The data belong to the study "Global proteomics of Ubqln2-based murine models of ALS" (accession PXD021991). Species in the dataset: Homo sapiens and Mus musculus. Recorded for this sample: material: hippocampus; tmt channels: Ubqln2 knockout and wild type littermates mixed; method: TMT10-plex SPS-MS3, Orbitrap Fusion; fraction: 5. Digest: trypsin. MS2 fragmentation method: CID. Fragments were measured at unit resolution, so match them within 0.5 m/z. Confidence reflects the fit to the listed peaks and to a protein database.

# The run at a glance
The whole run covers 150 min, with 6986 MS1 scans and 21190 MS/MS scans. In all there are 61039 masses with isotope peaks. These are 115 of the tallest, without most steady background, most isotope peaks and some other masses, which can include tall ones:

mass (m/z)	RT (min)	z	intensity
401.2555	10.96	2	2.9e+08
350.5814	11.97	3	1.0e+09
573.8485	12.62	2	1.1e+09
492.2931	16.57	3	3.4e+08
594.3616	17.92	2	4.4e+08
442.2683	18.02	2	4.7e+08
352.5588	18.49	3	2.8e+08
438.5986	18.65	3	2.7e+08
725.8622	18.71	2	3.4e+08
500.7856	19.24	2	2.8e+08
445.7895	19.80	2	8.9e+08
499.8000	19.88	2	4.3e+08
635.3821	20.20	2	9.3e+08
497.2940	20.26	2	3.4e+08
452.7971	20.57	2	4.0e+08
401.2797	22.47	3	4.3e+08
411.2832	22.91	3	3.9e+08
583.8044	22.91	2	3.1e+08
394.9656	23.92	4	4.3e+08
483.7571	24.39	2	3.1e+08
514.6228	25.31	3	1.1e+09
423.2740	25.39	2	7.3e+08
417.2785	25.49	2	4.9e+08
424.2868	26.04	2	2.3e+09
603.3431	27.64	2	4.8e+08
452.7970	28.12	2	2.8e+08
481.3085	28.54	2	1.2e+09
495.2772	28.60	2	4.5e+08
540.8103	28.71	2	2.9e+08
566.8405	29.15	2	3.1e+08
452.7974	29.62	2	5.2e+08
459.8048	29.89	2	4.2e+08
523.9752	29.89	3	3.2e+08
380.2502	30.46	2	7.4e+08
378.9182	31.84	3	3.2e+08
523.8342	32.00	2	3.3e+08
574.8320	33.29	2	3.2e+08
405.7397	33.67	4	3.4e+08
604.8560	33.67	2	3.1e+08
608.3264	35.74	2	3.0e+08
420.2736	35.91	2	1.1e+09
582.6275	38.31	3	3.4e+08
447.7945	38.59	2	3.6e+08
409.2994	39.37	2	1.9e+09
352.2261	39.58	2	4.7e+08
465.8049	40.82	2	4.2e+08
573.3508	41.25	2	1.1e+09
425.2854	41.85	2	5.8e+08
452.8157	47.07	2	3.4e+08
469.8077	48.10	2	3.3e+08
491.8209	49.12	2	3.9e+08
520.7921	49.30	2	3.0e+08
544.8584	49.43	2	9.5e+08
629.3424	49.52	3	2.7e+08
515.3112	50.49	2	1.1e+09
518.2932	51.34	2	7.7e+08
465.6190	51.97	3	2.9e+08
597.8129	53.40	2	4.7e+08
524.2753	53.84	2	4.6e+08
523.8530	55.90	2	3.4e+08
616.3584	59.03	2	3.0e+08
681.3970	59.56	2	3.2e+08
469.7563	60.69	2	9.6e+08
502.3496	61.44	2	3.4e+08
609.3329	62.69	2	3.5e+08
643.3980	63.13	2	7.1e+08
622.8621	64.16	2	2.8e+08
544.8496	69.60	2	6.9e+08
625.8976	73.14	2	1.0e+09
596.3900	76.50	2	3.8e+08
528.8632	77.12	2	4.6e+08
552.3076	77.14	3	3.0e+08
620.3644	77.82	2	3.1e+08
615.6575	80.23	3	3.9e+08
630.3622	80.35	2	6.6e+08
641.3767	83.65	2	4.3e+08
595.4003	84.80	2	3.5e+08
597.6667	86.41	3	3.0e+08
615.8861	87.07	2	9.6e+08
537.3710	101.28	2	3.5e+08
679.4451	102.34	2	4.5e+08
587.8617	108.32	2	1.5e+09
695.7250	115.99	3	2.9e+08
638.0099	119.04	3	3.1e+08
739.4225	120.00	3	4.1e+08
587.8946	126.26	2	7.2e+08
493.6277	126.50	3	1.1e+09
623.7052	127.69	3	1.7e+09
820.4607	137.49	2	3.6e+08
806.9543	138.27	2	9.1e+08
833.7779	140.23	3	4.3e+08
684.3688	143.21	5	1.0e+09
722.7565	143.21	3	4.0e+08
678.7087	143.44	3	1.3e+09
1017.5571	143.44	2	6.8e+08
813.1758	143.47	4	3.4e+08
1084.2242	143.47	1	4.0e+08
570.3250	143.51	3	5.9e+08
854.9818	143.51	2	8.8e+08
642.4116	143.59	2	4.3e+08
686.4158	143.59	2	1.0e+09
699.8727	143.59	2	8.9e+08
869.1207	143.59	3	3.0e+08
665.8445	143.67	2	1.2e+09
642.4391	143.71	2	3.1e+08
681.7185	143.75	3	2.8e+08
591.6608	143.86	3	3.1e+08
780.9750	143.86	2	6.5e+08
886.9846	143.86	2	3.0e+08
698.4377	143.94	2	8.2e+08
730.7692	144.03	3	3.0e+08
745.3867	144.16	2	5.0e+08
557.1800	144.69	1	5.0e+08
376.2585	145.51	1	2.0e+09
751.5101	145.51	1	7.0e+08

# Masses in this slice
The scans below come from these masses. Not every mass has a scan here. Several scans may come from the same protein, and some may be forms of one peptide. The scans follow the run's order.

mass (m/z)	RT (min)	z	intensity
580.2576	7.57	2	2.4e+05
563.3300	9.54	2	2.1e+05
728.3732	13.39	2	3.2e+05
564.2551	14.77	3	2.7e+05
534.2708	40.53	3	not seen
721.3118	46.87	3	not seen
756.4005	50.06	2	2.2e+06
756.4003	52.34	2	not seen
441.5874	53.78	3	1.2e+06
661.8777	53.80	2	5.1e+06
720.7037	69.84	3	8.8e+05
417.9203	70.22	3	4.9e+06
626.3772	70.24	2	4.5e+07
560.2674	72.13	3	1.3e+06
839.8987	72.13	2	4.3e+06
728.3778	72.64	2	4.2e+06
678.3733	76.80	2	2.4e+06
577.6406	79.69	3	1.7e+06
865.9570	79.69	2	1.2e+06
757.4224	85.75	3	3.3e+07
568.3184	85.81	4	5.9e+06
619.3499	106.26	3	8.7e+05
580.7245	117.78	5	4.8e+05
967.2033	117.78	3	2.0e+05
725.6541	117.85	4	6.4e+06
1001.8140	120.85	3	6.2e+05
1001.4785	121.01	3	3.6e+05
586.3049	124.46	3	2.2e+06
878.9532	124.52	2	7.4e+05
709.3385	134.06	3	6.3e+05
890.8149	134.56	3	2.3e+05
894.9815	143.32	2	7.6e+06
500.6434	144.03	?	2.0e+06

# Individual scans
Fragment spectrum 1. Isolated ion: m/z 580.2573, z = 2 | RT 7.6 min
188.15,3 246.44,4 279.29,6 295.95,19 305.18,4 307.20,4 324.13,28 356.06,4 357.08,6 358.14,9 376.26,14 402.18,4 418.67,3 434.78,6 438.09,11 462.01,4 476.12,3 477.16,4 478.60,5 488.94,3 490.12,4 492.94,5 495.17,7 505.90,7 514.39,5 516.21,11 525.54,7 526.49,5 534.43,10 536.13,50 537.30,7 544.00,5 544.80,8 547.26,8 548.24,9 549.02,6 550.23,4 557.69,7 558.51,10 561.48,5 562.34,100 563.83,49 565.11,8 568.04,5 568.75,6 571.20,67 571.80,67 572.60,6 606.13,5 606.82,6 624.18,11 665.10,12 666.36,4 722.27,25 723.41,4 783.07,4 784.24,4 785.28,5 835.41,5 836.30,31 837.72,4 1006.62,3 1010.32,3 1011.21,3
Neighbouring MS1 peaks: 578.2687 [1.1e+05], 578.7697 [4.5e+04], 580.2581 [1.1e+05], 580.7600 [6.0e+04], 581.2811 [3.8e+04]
Proposed sequence: C(+57.02)YNGEC(+57.02)K(+229.16)
Confidence in the match: 0.98
Other possibilities: none
Peak identities: {"571.20": "p-H2O++", "536.13": "y2+", "836.30": "y5+", "324.13": "b2+", "722.27": "y4+", "295.95": "a2+", "376.26": "y1+", "665.10": "y3+", "438.09": "b3+", "624.18": "b5+", "358.14": "y1-H2O+", "537.30": "y2+ M+1", "495.17": "b4+", "606.13": "b5-H2O+", "784.24": "b6+", "723.41": "y4+ M+1", "477.16": "b4-H2O+"}

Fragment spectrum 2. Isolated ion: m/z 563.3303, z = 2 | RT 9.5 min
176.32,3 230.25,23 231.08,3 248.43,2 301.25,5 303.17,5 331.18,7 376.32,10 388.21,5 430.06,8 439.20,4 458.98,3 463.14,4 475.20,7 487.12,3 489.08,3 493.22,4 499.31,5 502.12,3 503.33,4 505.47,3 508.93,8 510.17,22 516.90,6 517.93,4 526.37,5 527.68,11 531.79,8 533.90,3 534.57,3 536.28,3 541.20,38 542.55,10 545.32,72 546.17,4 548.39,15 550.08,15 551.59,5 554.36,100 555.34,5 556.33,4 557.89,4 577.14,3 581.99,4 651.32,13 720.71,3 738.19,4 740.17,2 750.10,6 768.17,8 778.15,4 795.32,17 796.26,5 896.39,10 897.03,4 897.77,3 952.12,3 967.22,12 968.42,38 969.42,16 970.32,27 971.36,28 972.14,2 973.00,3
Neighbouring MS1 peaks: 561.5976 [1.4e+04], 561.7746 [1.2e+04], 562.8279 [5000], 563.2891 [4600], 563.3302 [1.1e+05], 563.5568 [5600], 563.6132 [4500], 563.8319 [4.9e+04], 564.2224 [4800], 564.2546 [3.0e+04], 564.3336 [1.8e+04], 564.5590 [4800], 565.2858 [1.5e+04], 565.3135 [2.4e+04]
Proposed sequence: (+229.16)-TGSTSSK(+229.16)
Confidence in the match: 0.99
Other possibilities: none
Peak identities: {"554.36": "p-H2O++", "795.32": "y6+", "550.08": "y3+", "651.32": "y4+", "376.32": "y1+", "331.18": "b1+", "475.20": "b3+", "303.17": "a1+", "388.21": "b2+", "796.26": "y6+ M+1", "463.14": "y2+"}

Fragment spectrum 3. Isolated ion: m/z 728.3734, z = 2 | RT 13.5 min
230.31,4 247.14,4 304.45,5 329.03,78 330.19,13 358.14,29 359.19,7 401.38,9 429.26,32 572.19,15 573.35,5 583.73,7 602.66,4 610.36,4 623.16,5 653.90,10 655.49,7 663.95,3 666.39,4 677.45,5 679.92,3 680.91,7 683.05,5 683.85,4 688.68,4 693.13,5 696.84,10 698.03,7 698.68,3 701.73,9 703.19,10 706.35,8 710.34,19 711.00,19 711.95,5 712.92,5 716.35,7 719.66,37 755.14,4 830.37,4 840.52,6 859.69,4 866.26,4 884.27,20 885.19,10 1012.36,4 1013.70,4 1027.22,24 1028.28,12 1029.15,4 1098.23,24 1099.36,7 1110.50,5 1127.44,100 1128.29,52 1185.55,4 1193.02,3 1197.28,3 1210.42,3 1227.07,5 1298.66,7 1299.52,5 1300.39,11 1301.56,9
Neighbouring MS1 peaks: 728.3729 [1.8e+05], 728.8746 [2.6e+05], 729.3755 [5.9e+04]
Proposed sequence: (+229.16)-QAPQTEGADGPR
Confidence in the match: 0.99
Other possibilities: none
Peak identities: {"1127.44": "b9+", "329.03": "y3+", "1128.29": "b9+ M+1", "719.66": "p-H2O++", "429.26": "b2+", "358.14": "b1+", "1098.23": "y11+", "1027.22": "y10+", "884.27": "b6+", "572.19": "y6+", "1028.28": "y10+ M+1", "885.19": "b6+ M+1", "401.38": "a2+ or y8++", "359.19": "b1+ M+1", "1099.36": "y11+ M+1", "683.05": "y7-H2O+", "573.35": "y6+ M+1", "1110.50": "b9-NH3+", "866.26": "b6-H2O+", "1012.36": "b8+", "755.14": "b5+"}

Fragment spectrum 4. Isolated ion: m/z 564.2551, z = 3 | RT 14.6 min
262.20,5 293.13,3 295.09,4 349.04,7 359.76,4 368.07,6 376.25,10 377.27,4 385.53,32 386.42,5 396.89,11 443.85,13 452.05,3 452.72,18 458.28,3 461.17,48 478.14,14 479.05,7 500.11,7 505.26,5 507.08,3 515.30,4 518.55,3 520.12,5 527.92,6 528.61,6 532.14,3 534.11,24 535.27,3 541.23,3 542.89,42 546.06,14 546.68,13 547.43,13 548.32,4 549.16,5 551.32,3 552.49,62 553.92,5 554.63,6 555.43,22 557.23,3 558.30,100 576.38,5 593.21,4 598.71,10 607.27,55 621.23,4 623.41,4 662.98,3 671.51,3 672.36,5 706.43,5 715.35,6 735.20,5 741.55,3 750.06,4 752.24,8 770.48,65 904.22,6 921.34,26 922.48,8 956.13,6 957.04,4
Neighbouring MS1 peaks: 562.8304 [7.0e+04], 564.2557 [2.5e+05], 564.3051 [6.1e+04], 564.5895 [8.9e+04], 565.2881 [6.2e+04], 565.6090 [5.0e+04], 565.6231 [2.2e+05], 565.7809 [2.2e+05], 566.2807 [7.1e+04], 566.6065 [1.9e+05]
Proposed sequence: (+229.16)-YNNNGEYEESSR
Confidence in the match: 0.99
Other possibilities: none
Peak identities: {"558.30": "p-H2O+++", "770.48": "y6+", "607.27": "y5+ or b8++", "461.17": "b6++", "542.89": "b7++", "385.53": "y6++", "921.34": "b6+", "478.14": "y4+", "396.89": "b5++", "598.71": "b8-H2O++ or b8-NH3++", "752.24": "y6-H2O+", "922.48": "b6+ M+1", "349.04": "y3+", "735.20": "b4+", "262.20": "y2+", "621.23": "b3+", "507.08": "b2+"}

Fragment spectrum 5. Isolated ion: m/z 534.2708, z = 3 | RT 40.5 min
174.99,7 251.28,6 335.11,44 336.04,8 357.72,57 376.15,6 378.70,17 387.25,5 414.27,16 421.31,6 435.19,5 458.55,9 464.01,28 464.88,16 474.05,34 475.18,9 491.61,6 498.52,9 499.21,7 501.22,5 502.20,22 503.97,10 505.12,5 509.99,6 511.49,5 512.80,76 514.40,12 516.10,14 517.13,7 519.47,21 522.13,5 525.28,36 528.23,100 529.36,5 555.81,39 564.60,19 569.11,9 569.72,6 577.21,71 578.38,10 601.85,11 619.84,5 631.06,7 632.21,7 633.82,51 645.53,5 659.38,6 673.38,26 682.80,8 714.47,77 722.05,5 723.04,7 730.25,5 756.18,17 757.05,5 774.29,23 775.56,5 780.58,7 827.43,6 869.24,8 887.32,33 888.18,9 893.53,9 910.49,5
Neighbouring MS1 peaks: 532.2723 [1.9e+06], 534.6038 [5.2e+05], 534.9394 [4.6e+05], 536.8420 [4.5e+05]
Proposed sequence: (+229.16)-EDQATLHLEC(+57.02)R
Confidence in the match: 0.99
Other possibilities: none
Peak identities: {"528.23": "p-H2O+++", "512.80": "b7++", "577.21": "y4+", "357.72": "y5++", "633.82": "b9++", "335.11": "y2+", "474.05": "b2+", "887.32": "b6+", "464.01": "y3+", "673.38": "b4+", "774.29": "b5+", "564.60": "y9++", "378.70": "b5-H2O++", "414.27": "y6++", "503.97": "b7-H2O++", "578.38": "y4+ M+1", "475.18": "b2+ M+1", "569.11": "b8++", "888.18": "b6+ M+1", "174.99": "y1+", "827.43": "y6+"}

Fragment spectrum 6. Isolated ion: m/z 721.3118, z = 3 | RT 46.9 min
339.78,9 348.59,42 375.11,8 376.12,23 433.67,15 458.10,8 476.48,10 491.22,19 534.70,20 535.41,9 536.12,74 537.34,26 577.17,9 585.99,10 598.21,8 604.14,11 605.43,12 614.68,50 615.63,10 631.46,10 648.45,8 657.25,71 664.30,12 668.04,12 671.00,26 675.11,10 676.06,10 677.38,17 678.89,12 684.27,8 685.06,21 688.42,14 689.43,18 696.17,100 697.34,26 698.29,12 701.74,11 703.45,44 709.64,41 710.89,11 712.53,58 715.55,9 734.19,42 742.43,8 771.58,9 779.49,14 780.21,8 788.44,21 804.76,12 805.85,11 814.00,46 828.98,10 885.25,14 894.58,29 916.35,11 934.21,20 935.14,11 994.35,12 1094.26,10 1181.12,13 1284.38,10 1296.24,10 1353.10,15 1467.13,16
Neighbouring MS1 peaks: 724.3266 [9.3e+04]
Proposed sequence: C(+57.02)TLTQDSQC(+57.02)SDGLC(+57.02)C(+57.02)K(+229.16)
Confidence in the match: 0.99
Other possibilities: none
Peak identities: {"696.17": "y3+", "536.12": "y2+", "614.68": "y8++", "814.00": "b14++", "734.19": "b13++", "348.59": "y3++", "894.58": "y13++", "697.34": "y3+ M+1", "376.12": "y1+", "934.21": "b8+", "534.70": "y7++", "491.22": "y6++", "677.38": "b12++", "433.67": "y5++", "804.76": "b14-H2O++", "678.89": "y9++", "604.14": "b5+", "935.14": "b8+ M+1", "1296.24": "b11+", "1094.26": "b9+", "375.11": "b3+", "780.21": "y11++", "648.45": "b11++", "458.10": "b4-H2O+"}

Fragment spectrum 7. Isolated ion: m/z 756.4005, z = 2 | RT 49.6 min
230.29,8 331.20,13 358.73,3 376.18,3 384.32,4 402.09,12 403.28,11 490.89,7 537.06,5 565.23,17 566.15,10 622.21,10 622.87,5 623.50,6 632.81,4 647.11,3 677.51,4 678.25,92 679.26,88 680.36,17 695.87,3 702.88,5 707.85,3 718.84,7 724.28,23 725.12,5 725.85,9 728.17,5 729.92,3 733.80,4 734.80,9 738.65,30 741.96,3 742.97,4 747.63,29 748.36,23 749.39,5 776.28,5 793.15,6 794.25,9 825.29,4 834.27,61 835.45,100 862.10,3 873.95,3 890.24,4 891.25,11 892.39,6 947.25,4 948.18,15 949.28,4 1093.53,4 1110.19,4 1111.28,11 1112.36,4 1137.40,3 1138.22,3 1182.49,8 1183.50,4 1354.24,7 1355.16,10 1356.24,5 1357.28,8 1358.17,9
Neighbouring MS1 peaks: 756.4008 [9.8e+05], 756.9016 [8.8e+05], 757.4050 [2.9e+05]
Proposed sequence: (+229.16)-TAYGPN(+0.98)GMNK(+229.16)
Confidence in the match: 0.99
Other possibilities: none
Peak identities: {"678.25": "y4+", "834.27": "b6+", "748.36": "p-NH3++", "565.23": "b3+", "331.20": "b1+", "402.09": "b2+", "891.25": "b7+", "622.21": "b4+", "892.39": "b7+ M+1", "776.28": "y5-NH3+", "376.18": "y1+"}

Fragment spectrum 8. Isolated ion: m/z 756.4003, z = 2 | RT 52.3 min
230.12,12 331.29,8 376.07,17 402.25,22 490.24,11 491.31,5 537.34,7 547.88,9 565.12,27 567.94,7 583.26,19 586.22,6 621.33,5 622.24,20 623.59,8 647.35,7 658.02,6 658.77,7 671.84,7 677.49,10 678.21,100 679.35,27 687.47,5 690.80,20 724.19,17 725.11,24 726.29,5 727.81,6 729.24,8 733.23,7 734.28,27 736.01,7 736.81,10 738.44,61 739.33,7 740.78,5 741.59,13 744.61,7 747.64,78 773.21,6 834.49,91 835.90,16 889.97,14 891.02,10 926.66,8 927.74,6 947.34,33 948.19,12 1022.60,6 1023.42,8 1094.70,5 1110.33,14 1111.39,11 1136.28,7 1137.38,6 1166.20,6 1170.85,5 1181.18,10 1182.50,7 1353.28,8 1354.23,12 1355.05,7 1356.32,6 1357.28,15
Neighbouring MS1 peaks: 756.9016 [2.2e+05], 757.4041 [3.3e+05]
The same precursor as scan 7, but 3 min later. Shared peaks include that scan's b1+, b2+, b3+, b4+, b6+, y1+ and y4+.
Proposed sequence: (+229.16)-TAYGPN(+0.98)GMNK(+229.16)
Confidence in the match: 0.99
Other possibilities: none
Peak identities: {"678.21": "y4+", "834.49": "b6+", "747.64": "p-H2O++", "947.34": "y7+", "565.12": "b3+", "679.35": "y4+ M+1", "402.25": "b2+", "622.24": "b4+", "376.07": "y1+", "1110.33": "y8+", "948.19": "y7+ M+1", "1111.39": "y8+ M+1", "490.24": "y2+", "331.29": "b1+", "1136.28": "b9+", "537.34": "a3+", "1137.38": "b9+ M+1", "621.33": "y3+", "491.31": "y2+ M+1"}

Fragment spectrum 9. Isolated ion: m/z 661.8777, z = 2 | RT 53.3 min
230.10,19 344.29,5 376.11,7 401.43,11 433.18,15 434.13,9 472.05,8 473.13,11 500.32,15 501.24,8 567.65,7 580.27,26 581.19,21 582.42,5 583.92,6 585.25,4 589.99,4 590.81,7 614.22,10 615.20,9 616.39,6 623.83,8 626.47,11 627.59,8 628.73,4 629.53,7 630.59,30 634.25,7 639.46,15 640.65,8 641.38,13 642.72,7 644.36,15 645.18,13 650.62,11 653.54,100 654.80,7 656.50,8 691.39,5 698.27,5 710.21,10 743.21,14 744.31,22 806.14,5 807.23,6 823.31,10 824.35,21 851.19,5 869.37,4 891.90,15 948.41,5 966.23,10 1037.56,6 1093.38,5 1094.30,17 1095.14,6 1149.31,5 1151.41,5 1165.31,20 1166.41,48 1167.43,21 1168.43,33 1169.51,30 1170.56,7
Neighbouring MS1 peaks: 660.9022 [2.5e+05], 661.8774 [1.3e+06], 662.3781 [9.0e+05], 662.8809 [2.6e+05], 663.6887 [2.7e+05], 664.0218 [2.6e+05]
Proposed sequence: (+229.16)-GGGVNEFGK(+229.16)
Confidence in the match: 0.99
Other possibilities: none
Peak identities: {"580.27": "y3+", "500.32": "b4+", "433.18": "y2+", "743.21": "b6+", "614.22": "b5+", "823.31": "y5+", "376.11": "y1+", "344.29": "b2+", "691.39": "y4-H2O+"}

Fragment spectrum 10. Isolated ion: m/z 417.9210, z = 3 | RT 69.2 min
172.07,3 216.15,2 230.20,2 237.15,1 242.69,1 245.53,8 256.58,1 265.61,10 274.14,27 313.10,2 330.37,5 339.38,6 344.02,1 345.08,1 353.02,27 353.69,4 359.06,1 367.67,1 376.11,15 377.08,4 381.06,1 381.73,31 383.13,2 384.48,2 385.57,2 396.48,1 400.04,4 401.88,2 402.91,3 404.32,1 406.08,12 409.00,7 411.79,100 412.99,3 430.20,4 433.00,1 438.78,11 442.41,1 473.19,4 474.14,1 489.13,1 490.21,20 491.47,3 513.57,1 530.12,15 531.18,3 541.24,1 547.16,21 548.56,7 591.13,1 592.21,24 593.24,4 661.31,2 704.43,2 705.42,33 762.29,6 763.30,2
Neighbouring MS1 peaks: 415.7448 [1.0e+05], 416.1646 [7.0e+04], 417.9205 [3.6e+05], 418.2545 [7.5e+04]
Proposed sequence: (+229.16)-FTGGIGNK(+229.16)
Confidence in the match: 0.99
Other possibilities: none
Peak identities: {"411.79": "p-H2O+++", "705.42": "b5+", "381.73": "b6++", "274.14": "y3++", "353.02": "b5++", "592.21": "b4+", "547.16": "y3+", "490.21": "y2+", "530.12": "y3-NH3+", "376.11": "y1+", "438.78": "b7++", "245.53": "y2++", "762.29": "b6+", "473.19": "y2-NH3+", "593.24": "b4+ M+1", "531.18": "y3-NH3+ M+1", "763.30": "b6+ M+1", "474.14": "y2-NH3+ M+1"}

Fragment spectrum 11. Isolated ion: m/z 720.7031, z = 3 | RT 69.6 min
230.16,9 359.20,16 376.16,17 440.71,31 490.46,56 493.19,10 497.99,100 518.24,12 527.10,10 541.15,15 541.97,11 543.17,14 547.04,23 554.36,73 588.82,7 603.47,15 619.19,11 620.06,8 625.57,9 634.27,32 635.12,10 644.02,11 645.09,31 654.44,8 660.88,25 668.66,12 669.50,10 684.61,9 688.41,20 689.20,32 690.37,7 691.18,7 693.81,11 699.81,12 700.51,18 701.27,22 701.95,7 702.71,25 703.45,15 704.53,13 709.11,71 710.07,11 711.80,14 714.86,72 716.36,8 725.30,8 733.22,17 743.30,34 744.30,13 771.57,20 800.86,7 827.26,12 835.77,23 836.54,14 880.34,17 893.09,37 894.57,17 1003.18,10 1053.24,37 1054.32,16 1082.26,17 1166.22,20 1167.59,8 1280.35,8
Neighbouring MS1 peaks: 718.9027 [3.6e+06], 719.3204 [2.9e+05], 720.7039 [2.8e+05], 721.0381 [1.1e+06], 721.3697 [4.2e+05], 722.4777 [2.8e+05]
Proposed sequence: (+229.16)-AIETVHNLC(+57.02)C(+57.02)NENK(+229.16)
Confidence in the match: 0.99
Other possibilities: none
Peak identities: {"497.99": "b7++", "554.36": "b8++", "709.11": "y9++", "490.46": "y2+", "1053.24": "y6+", "893.09": "y5+ or b13++", "743.30": "b5+", "634.27": "b9++", "440.71": "b6++", "835.77": "b12++", "1166.22": "y7+", "771.57": "b11++", "376.16": "y1+", "733.22": "y4+", "880.34": "b6+", "1054.32": "y6+ M+1", "543.17": "b3+", "744.30": "b5+ M+1", "619.19": "y3+", "527.10": "y6++", "716.36": "y4-NH3+", "725.30": "b5-H2O+", "1280.35": "y8+"}

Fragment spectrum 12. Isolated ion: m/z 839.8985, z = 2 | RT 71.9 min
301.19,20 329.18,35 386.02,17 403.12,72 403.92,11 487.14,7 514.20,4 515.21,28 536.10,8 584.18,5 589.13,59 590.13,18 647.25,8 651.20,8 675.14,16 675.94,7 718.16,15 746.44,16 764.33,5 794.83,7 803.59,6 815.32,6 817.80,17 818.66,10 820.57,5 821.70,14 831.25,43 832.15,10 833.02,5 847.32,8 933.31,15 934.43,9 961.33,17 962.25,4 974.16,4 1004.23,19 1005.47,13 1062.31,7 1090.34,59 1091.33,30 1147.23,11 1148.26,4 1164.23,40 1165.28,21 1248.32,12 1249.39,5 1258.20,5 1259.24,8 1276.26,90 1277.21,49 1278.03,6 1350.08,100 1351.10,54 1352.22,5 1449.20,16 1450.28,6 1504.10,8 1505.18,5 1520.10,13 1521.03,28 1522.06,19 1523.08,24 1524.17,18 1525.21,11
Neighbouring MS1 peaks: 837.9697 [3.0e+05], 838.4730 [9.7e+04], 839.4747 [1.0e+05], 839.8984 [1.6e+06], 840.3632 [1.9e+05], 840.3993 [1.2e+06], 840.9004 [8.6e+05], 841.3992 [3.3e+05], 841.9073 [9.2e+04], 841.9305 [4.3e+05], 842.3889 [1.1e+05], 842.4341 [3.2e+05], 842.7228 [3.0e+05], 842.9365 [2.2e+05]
Proposed sequence: (+229.16)-VWC(+57.02)ATNEGEPMR
Confidence in the match: 0.99
Other possibilities: none
Peak identities: {"1350.08": "y11+", "1276.26": "b9+", "403.12": "y3+", "1090.34": "b7+", "589.13": "y5+", "1351.10": "y11+ M+1", "1277.21": "b9+ M+1", "1164.23": "y10+", "329.18": "b1+", "1091.33": "b7+ M+1", "515.21": "b2+", "1165.28": "y10+ M+1", "301.19": "a1+", "1004.23": "y9+", "590.13": "y5+ M+1", "961.33": "b6+", "386.02": "y3-NH3+", "746.44": "b4+", "675.14": "b3+", "718.16": "y6+", "933.31": "y8+", "1147.23": "b8+ or y10-NH3+", "403.92": "y3+ M+1", "934.43": "y8+ M+1", "847.32": "b5+", "647.25": "a3+", "1259.24": "b9-NH3+", "1062.31": "a7+", "675.94": "b3+ M+1", "487.14": "a2+", "815.32": "y7-NH3+", "514.20": "y4-H2O+", "962.25": "b6+ M+1"}

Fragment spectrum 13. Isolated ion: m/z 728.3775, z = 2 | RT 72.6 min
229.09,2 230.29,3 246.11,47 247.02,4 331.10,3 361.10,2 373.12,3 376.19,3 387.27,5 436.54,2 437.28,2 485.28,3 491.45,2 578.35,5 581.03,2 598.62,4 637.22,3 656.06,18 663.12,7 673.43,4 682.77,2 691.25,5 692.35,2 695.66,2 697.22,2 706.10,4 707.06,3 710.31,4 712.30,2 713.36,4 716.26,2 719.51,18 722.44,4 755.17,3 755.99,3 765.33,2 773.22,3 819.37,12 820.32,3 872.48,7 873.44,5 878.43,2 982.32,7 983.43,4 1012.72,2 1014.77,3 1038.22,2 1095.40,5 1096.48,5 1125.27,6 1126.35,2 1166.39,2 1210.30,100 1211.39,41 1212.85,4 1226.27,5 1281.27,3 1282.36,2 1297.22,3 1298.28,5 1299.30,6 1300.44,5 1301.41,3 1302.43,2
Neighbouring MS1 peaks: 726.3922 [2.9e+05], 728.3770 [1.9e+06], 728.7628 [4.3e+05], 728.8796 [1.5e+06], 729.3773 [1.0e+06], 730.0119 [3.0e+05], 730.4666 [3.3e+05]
Proposed sequence: (+229.16)-TSC(+57.02)LQYLDAR
Confidence in the match: 0.99
Other possibilities: none
Peak identities: {"1210.30": "b8+", "246.11": "y2+", "1211.39": "b8+ M+1", "719.51": "p-H2O++", "819.37": "b5+", "982.32": "b6+", "663.12": "a4+", "1125.27": "y9+", "1095.40": "b7+", "691.25": "b4+", "578.35": "b3+", "983.43": "b6+ M+1", "637.22": "y5+", "331.10": "b1+", "820.32": "b5+ M+1", "229.09": "y2-NH3+", "765.33": "y6+", "878.43": "y7+", "361.10": "y3+", "1126.35": "y9+ M+1", "692.35": "b4+ M+1"}

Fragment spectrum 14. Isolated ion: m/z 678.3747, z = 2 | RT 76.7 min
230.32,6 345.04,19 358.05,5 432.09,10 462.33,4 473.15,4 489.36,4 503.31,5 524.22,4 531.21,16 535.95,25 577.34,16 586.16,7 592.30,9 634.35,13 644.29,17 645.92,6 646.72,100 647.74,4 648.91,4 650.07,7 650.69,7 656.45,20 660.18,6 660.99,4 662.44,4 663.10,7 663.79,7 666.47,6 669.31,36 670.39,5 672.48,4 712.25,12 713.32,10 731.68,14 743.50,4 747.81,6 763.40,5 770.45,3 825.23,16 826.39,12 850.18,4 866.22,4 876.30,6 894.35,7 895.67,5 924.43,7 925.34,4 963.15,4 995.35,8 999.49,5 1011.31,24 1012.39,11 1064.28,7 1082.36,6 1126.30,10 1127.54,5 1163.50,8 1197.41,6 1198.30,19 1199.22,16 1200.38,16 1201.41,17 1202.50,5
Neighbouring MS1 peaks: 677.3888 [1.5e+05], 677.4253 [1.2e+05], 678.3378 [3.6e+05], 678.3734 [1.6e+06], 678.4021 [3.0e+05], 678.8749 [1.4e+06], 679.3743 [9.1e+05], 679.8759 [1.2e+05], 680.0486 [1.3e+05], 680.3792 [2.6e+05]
Proposed sequence: (+229.16)-DSVLSYTSVR
Confidence in the match: 0.99
Other possibilities: none
Peak identities: {"669.31": "p-H2O++", "1011.31": "y9+", "345.04": "b1+", "644.29": "b4+", "825.23": "y7+", "531.21": "b3+", "712.25": "y6+", "1012.39": "y9+ M+1", "432.09": "b2+", "995.35": "b7+", "1163.50": "b9-H2O+", "924.43": "y8+", "894.35": "b6+", "1082.36": "b8+", "876.30": "b6-H2O+", "503.31": "a3+", "925.34": "y8+ M+1"}

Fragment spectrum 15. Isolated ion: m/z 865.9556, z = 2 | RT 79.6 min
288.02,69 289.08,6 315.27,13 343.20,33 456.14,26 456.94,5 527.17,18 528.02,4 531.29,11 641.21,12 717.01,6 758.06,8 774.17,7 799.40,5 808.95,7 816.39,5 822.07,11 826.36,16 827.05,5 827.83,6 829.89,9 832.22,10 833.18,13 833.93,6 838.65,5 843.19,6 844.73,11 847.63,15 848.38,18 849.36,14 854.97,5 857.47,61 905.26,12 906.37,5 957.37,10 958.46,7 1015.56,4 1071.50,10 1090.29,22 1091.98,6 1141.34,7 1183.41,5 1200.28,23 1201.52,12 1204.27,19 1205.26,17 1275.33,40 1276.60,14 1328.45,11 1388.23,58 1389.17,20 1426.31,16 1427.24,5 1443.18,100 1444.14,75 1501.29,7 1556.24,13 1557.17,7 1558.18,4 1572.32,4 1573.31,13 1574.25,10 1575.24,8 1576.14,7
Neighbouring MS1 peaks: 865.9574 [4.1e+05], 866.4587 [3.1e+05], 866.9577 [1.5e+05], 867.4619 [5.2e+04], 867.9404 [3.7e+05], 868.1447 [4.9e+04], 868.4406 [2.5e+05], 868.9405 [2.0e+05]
Proposed sequence: (+229.16)-ILANGQMNEQDIR
Confidence in the match: 0.99
Other possibilities: none
Peak identities: {"288.02": "y2+", "1388.23": "y12+", "1275.33": "y11+", "343.20": "b1+", "456.14": "b2+", "1090.29": "y9+", "1389.17": "y12+ M+1", "1204.27": "y10+", "527.17": "b3+", "1205.26": "y10+ M+1", "826.36": "b6+", "905.26": "y7+", "641.21": "b4+", "1328.45": "b10+", "531.29": "y4+", "957.37": "b7+", "1071.50": "b8+", "774.17": "y6+", "958.46": "b7+ M+1", "906.37": "y7+ M+1", "1183.41": "b9-NH3+", "528.02": "b3+ M+1"}

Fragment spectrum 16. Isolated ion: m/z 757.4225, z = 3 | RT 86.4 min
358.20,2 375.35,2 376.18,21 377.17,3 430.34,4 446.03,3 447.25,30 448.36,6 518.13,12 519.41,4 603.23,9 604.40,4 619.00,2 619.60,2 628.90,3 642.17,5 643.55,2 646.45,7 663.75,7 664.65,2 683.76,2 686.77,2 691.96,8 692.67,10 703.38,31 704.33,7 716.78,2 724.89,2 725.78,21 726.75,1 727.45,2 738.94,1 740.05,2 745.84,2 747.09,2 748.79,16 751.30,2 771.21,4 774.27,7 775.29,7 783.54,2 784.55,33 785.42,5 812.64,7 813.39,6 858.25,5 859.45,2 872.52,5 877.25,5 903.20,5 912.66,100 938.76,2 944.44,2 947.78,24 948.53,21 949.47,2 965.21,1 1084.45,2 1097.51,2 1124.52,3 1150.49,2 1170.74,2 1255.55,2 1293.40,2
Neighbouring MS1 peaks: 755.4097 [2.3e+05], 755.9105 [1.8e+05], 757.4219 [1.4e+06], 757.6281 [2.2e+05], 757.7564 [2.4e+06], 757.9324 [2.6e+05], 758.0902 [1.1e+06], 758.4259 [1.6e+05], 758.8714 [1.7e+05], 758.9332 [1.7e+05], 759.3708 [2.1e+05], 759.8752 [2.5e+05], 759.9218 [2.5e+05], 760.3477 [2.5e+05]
Proposed sequence: (+229.16)-QSSAPASPAASAAGLAGQAAK(+229.16)
Confidence in the match: 0.99
Other possibilities: none
Peak identities: {"912.66": "b19++", "784.55": "b16++", "703.38": "y5+", "447.25": "y2+", "947.78": "b20++ or y20-H2O++", "376.18": "y1+", "748.79": "b15++", "518.13": "y3+", "692.67": "b14++", "603.23": "b4+", "663.75": "b13++", "646.45": "y4+", "704.33": "y5+ M+1", "775.29": "b16-H2O++", "774.27": "y6+", "448.36": "y2+ M+1", "858.25": "b7+", "604.40": "b4+ M+1", "771.21": "b6+", "377.17": "y1+ M+1", "1097.51": "b10+", "859.45": "b7+ M+1", "1255.55": "b12+"}

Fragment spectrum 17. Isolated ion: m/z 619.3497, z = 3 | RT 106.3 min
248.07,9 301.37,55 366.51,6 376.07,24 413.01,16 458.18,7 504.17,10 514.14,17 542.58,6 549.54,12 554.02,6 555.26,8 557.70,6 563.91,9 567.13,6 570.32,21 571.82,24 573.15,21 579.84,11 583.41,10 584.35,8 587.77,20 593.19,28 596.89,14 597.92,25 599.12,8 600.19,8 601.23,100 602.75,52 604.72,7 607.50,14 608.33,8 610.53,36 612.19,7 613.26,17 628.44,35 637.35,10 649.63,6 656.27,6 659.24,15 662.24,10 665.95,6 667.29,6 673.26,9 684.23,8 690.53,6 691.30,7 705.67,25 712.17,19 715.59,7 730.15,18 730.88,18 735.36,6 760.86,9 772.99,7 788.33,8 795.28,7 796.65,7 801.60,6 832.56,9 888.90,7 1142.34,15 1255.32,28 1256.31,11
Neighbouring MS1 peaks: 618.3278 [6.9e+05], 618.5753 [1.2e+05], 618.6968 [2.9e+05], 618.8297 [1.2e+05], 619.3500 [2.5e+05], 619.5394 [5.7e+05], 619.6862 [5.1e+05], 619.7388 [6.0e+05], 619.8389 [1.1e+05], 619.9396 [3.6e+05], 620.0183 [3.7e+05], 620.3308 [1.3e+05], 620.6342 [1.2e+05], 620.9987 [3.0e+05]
Proposed sequence: (+229.16)-QLVC(+57.02)PAEDLPQK(+229.16)
Confidence in the match: 0.99
Other possibilities: none
Peak identities: {"601.23": "y3+", "301.37": "y3++", "628.44": "b9++", "1255.32": "b9+", "571.82": "b8++", "376.07": "y1+", "570.32": "b3+", "712.17": "b4-H2O+", "730.15": "b4+", "613.26": "p-H2O+++", "514.14": "b7++", "1142.34": "b8+", "1256.31": "b9+ M+1", "504.17": "y2+", "563.91": "y8++", "684.23": "y10-H2O++"}

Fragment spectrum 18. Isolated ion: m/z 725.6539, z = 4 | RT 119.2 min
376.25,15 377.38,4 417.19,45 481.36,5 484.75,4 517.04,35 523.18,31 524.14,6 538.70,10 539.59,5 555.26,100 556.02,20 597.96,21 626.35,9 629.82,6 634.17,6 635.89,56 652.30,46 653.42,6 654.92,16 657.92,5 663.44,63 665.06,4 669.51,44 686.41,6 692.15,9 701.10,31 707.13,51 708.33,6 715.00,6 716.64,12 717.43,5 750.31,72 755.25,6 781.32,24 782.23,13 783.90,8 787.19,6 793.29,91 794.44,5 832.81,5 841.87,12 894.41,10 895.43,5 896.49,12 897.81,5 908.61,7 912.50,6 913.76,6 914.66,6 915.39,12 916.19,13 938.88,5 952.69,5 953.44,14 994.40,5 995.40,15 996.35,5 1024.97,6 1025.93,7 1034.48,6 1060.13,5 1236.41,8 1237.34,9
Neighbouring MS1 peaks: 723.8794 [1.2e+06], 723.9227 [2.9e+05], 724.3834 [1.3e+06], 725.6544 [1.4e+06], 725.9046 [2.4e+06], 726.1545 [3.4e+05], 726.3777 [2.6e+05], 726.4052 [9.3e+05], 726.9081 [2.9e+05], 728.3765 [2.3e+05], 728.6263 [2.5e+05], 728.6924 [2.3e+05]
Proposed sequence: (+229.16)-K(+229.16)MDQDK(+229.16)DDQITLEEFK(+229.16)
Confidence in the match: 0.99
Other possibilities: none
Peak identities: {"555.26": "b8+++ or y7++", "793.29": "b14+++", "750.31": "b13+++", "635.89": "b10+++", "707.13": "b12+++", "652.30": "y3+", "417.19": "b3++", "669.51": "b11+++", "523.18": "y2+", "781.32": "y4+", "597.96": "b9+++", "995.40": "y6+", "376.25": "y1+", "953.44": "b10++", "782.23": "y4+ M+1", "896.49": "b9++", "894.41": "y5+", "538.70": "b5++", "653.42": "y3+ M+1", "912.50": "y11++", "524.14": "y2+ M+1", "1060.13": "b12++", "481.36": "b4++", "996.35": "y6+ M+1", "895.43": "y5+ M+1", "377.38": "y1+ M+1"}

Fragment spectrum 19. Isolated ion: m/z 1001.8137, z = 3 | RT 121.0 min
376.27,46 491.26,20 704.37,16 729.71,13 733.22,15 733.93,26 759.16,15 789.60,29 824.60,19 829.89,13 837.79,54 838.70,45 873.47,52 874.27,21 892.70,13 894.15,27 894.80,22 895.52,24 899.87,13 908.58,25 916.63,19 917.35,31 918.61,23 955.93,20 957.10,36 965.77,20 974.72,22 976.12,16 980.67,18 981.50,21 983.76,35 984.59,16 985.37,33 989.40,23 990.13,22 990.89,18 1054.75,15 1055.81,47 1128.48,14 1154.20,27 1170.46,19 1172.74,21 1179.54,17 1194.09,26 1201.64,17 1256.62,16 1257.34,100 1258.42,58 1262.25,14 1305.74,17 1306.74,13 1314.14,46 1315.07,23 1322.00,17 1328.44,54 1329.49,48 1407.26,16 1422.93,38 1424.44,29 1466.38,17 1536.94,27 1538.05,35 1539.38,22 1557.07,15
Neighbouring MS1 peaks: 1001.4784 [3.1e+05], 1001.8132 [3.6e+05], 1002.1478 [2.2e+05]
Proposed sequence: (+229.16)-EEGLMQSC(+57.02)NQMHASYLFQQDK(+229.16) selected as M+1
Confidence in the match: 0.99
Other possibilities: none
Peak identities: {"1257.34": "y8+", "1258.42": "y8+ M+1", "837.79": "b12++", "1328.44": "y9+", "873.47": "b13++", "1329.49": "y9+ M+1", "376.27": "y1+", "1314.14": "b20++", "917.35": "b6+", "894.15": "y5+", "989.40": "y6-H2O+ or b15-H2O++", "1172.74": "y17++", "491.26": "y2+", "1170.46": "y7+", "1256.62": "b19++", "1054.75": "b16++", "733.22": "y10++", "1128.48": "b17++"}

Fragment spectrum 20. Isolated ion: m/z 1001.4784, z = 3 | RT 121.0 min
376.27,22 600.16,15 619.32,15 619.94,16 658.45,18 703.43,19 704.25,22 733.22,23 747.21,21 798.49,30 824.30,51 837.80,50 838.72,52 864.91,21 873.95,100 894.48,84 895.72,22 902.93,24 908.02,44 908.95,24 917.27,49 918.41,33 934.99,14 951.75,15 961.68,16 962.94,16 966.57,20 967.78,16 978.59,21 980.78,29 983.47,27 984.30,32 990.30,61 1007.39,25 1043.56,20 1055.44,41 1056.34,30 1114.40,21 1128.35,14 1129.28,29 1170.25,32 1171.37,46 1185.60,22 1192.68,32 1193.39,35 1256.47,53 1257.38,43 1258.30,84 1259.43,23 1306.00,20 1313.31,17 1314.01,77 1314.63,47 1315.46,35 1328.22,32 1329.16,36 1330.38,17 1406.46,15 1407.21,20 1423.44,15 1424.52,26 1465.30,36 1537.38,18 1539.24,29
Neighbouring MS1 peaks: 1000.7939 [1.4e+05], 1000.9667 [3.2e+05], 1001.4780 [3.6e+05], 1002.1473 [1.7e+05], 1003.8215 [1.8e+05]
Proposed sequence: (+229.16)-EEGLMQSC(+57.02)NQMHASYLFQQDK(+229.16)
Confidence in the match: 0.99
Other possibilities: none
Peak identities: {"894.48": "y5+", "1258.30": "y19++", "1314.01": "b20++", "1256.47": "b19++", "837.80": "b12++", "917.27": "b6+", "1055.44": "b16++", "1465.30": "y10+", "918.41": "b6+ M+1", "1192.68": "b18++", "1170.25": "y7+", "1328.22": "y9+", "798.49": "y11++", "1007.39": "y6+", "733.22": "y10++", "376.27": "y1+", "747.21": "y4+", "1043.56": "y15++", "703.43": "b10++", "1537.38": "b11+", "619.32": "y3+", "1406.46": "b10+", "1128.35": "b17++"}

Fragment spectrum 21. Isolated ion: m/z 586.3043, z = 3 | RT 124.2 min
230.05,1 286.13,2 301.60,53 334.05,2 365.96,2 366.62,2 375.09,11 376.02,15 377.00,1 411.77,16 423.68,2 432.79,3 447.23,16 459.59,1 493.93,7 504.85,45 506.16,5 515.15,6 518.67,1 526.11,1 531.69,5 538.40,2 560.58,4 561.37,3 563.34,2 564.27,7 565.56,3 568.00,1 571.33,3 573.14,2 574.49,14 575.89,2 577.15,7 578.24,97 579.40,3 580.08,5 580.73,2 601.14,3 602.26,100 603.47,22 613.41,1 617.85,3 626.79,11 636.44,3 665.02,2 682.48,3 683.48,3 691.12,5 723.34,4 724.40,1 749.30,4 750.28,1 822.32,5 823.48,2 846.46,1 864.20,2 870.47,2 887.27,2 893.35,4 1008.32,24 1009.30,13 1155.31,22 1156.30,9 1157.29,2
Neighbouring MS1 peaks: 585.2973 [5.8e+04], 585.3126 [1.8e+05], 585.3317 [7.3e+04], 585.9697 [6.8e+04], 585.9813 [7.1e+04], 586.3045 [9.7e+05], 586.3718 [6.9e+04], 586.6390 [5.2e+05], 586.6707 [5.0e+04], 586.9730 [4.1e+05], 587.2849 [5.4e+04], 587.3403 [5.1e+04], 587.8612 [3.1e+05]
Proposed sequence: (+229.16)-FDAC(+57.02)VADFPEK(+229.16)
Confidence in the match: 0.99
Other possibilities: none
Peak identities: {"602.26": "y3+", "578.24": "b8++", "301.60": "y3++", "504.85": "b7++", "1008.32": "b7+", "1155.31": "b8+", "447.23": "b6++", "411.77": "b5++", "376.02": "y1+", "1009.30": "b7+ M+1", "626.79": "b9++", "375.09": "y4++", "1156.30": "b8+ M+1", "822.32": "b5+", "893.35": "b6+", "723.34": "b4+", "749.30": "y4+", "432.79": "y5++", "617.85": "b9-H2O++", "864.20": "y5+", "823.48": "b5+ M+1", "724.40": "b4+ M+1", "750.28": "y4+ M+1"}

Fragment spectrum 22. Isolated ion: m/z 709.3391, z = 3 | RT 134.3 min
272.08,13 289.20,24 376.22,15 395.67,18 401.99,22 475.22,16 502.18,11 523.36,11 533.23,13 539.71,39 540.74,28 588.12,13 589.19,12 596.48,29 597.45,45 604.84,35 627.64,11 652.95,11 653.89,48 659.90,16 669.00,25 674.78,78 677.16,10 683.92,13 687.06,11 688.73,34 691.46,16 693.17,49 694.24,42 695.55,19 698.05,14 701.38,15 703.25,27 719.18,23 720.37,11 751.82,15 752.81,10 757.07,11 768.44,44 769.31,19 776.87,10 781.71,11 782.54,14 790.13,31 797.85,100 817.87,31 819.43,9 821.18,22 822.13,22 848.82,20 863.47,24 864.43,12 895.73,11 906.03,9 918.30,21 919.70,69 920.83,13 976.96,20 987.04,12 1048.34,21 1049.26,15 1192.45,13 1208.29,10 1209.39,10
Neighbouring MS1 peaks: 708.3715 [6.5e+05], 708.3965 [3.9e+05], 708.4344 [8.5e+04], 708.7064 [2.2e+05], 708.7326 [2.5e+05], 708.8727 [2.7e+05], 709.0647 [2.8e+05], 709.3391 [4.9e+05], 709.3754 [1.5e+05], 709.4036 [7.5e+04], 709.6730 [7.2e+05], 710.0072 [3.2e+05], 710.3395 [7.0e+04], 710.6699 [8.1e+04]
Proposed sequence: (+229.16)-MAGVMAQC(+57.02)GGLQC(+57.02)MLNR
Confidence in the match: 0.99
Other possibilities: none
Peak identities: {"797.85": "b13++", "919.70": "b15++", "693.17": "y5+", "539.71": "b8++", "604.84": "y10++", "790.13": "b6+", "703.25": "p-H2O+++", "719.18": "b5+", "401.99": "y3+", "821.18": "y6+", "918.30": "b7+", "1048.34": "y9+", "1049.26": "y9+ M+1", "533.23": "y4+", "1192.45": "b10+", "720.37": "b5+ M+1", "1208.29": "y10+", "819.43": "y14++"}

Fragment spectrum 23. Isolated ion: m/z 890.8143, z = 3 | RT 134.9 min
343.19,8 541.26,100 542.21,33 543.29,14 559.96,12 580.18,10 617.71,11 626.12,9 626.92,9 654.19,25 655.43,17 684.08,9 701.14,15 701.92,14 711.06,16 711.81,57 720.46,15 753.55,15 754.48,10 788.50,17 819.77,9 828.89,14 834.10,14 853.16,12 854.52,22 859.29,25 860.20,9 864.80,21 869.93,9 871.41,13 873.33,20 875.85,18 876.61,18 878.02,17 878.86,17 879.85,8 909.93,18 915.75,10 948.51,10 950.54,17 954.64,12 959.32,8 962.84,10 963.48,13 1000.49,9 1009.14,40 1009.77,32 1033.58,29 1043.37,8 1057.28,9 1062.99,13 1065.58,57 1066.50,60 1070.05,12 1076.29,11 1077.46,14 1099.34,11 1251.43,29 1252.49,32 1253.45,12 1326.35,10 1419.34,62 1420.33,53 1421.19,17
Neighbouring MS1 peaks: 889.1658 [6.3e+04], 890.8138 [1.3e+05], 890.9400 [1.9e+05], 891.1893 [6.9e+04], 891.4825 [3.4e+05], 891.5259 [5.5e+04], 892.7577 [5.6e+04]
Proposed sequence: (+229.16)-AGNSTQASGDSTLPSQSVVIPGVLR
Confidence in the match: 0.90
Other possibilities: none
Peak identities: {"541.26": "y5+", "1419.34": "b13+", "1065.58": "b20++", "1420.33": "b13+ M+1", "1009.14": "b19++", "542.21": "y5+ M+1", "1251.43": "y12+", "859.29": "b7+", "654.19": "y6+", "909.93": "b17++", "950.54": "b18-H2O++", "753.55": "y7+", "754.48": "y7+ M+1", "860.20": "b7+ M+1", "626.12": "y12++", "959.32": "b18++"}

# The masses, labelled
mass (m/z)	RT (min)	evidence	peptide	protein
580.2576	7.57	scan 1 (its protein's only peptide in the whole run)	C(+57.02)YNGEC(+57.02)K(+229.16)	Adam23 (rests on one peptide)
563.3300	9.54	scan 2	(+229.16)-TGSTSSK(+229.16)	Ubr4 (or a close relative)
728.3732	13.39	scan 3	(+229.16)-QAPQTEGADGPR	Szt2
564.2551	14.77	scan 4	(+229.16)-YNNNGEYEESSR	Prex1
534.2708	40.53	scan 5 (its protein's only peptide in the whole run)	(+229.16)-EDQATLHLEC(+57.02)R	Epg5 (rests on one peptide)
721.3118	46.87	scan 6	C(+57.02)TLTQDSQC(+57.02)SDGLC(+57.02)C(+57.02)K(+229.16)	Adam22
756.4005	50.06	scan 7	(+229.16)-TAYGPN(+0.98)GMNK(+229.16)	Cct8
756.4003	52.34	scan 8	(+229.16)-TAYGPN(+0.98)GMNK(+229.16)	Cct8
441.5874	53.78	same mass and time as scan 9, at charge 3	(+229.16)-GGGVNEFGK(+229.16)	Adam22
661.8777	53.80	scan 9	(+229.16)-GGGVNEFGK(+229.16)	Adam22
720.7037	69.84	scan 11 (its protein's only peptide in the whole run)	(+229.16)-AIETVHNLC(+57.02)C(+57.02)NENK(+229.16)	Nelfcd (rests on one peptide)
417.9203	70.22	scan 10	(+229.16)-FTGGIGNK(+229.16)	Gad2
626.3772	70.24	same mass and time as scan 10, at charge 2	(+229.16)-FTGGIGNK(+229.16)	Gad2
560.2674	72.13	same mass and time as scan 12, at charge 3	(+229.16)-VWC(+57.02)ATNEGEPMR	Ubr4
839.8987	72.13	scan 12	(+229.16)-VWC(+57.02)ATNEGEPMR	Ubr4
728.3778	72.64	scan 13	(+229.16)-TSC(+57.02)LQYLDAR	Ppp1r37
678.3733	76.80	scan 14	(+229.16)-DSVLSYTSVR	Prex1
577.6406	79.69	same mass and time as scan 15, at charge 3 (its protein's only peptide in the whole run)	(+229.16)-ILANGQMNEQDIR	Map2k5 (rests on one peptide)
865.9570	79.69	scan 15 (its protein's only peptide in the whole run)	(+229.16)-ILANGQMNEQDIR	Map2k5 (rests on one peptide)
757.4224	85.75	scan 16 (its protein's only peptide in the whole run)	(+229.16)-QSSAPASPAASAAGLAGQAAK(+229.16)	Camk2g (rests on one peptide)
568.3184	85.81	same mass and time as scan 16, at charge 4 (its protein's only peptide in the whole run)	(+229.16)-QSSAPASPAASAAGLAGQAAK(+229.16)	Camk2g (rests on one peptide)
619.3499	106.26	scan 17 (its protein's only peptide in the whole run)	(+229.16)-QLVC(+57.02)PAEDLPQK(+229.16)	Slc6a13 (rests on one peptide)
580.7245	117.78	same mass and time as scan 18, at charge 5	(+229.16)-K(+229.16)MDQDK(+229.16)DDQITLEEFK(+229.16)	Hpcal4
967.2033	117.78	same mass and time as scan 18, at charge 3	(+229.16)-K(+229.16)MDQDK(+229.16)DDQITLEEFK(+229.16)	Hpcal4
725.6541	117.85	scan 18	(+229.16)-K(+229.16)MDQDK(+229.16)DDQITLEEFK(+229.16)	Hpcal4
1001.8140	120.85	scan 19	(+229.16)-EEGLMQSC(+57.02)NQMHASYLFQQDK(+229.16) selected as M+1	Gad2
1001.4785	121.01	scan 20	(+229.16)-EEGLMQSC(+57.02)NQMHASYLFQQDK(+229.16)	Gad2
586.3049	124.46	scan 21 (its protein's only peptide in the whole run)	(+229.16)-FDAC(+57.02)VADFPEK(+229.16)	Snx17 (rests on one peptide)
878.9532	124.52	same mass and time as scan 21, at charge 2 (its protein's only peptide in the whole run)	(+229.16)-FDAC(+57.02)VADFPEK(+229.16)	Snx17 (rests on one peptide)
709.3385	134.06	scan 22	(+229.16)-MAGVMAQC(+57.02)GGLQC(+57.02)MLNR	Ubr4
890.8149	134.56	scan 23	(+229.16)-AGNSTQASGDSTLPSQSVVIPGVLR	Szt2
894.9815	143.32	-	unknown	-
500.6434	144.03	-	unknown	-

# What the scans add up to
- Scans 2, 12 and 22: 3 peptides of E3 ubiquitin-protein ligase UBR4 (Ubr4, A2AN08). These scans cover residues 360-366, 4425-4436 and 4472-4488 of its 5180 residues. 1 of the peptides could also come from a close relative.
- Scans 3 and 23: 2 peptides of KICSTOR complex protein SZT2 (Szt2, A2A9C3). These scans cover residues 1087-1111 and 1222-1233 of its 3431 residues.
- Scans 4 and 14: 2 peptides of Phosphatidylinositol 3,4,5-trisphosphate-dependent Rac exchanger 1 protein (Prex1, Q69ZK0). These scans cover residues 1169-1178 and 1341-1352 of its 1650 residues.
- Scans 6 and 9: 2 peptides of Disintegrin and metalloproteinase domain-containing protein 22 (Adam22, Q9R1V6). These scans cover residues 352-360 and 475-490 of its 904 residues.
- Scans 10, 19 and 20: 2 peptides of Glutamate decarboxylase 2 (Gad2, P48320). These scans cover residues 36-43 and 411-431 of its 585 residues.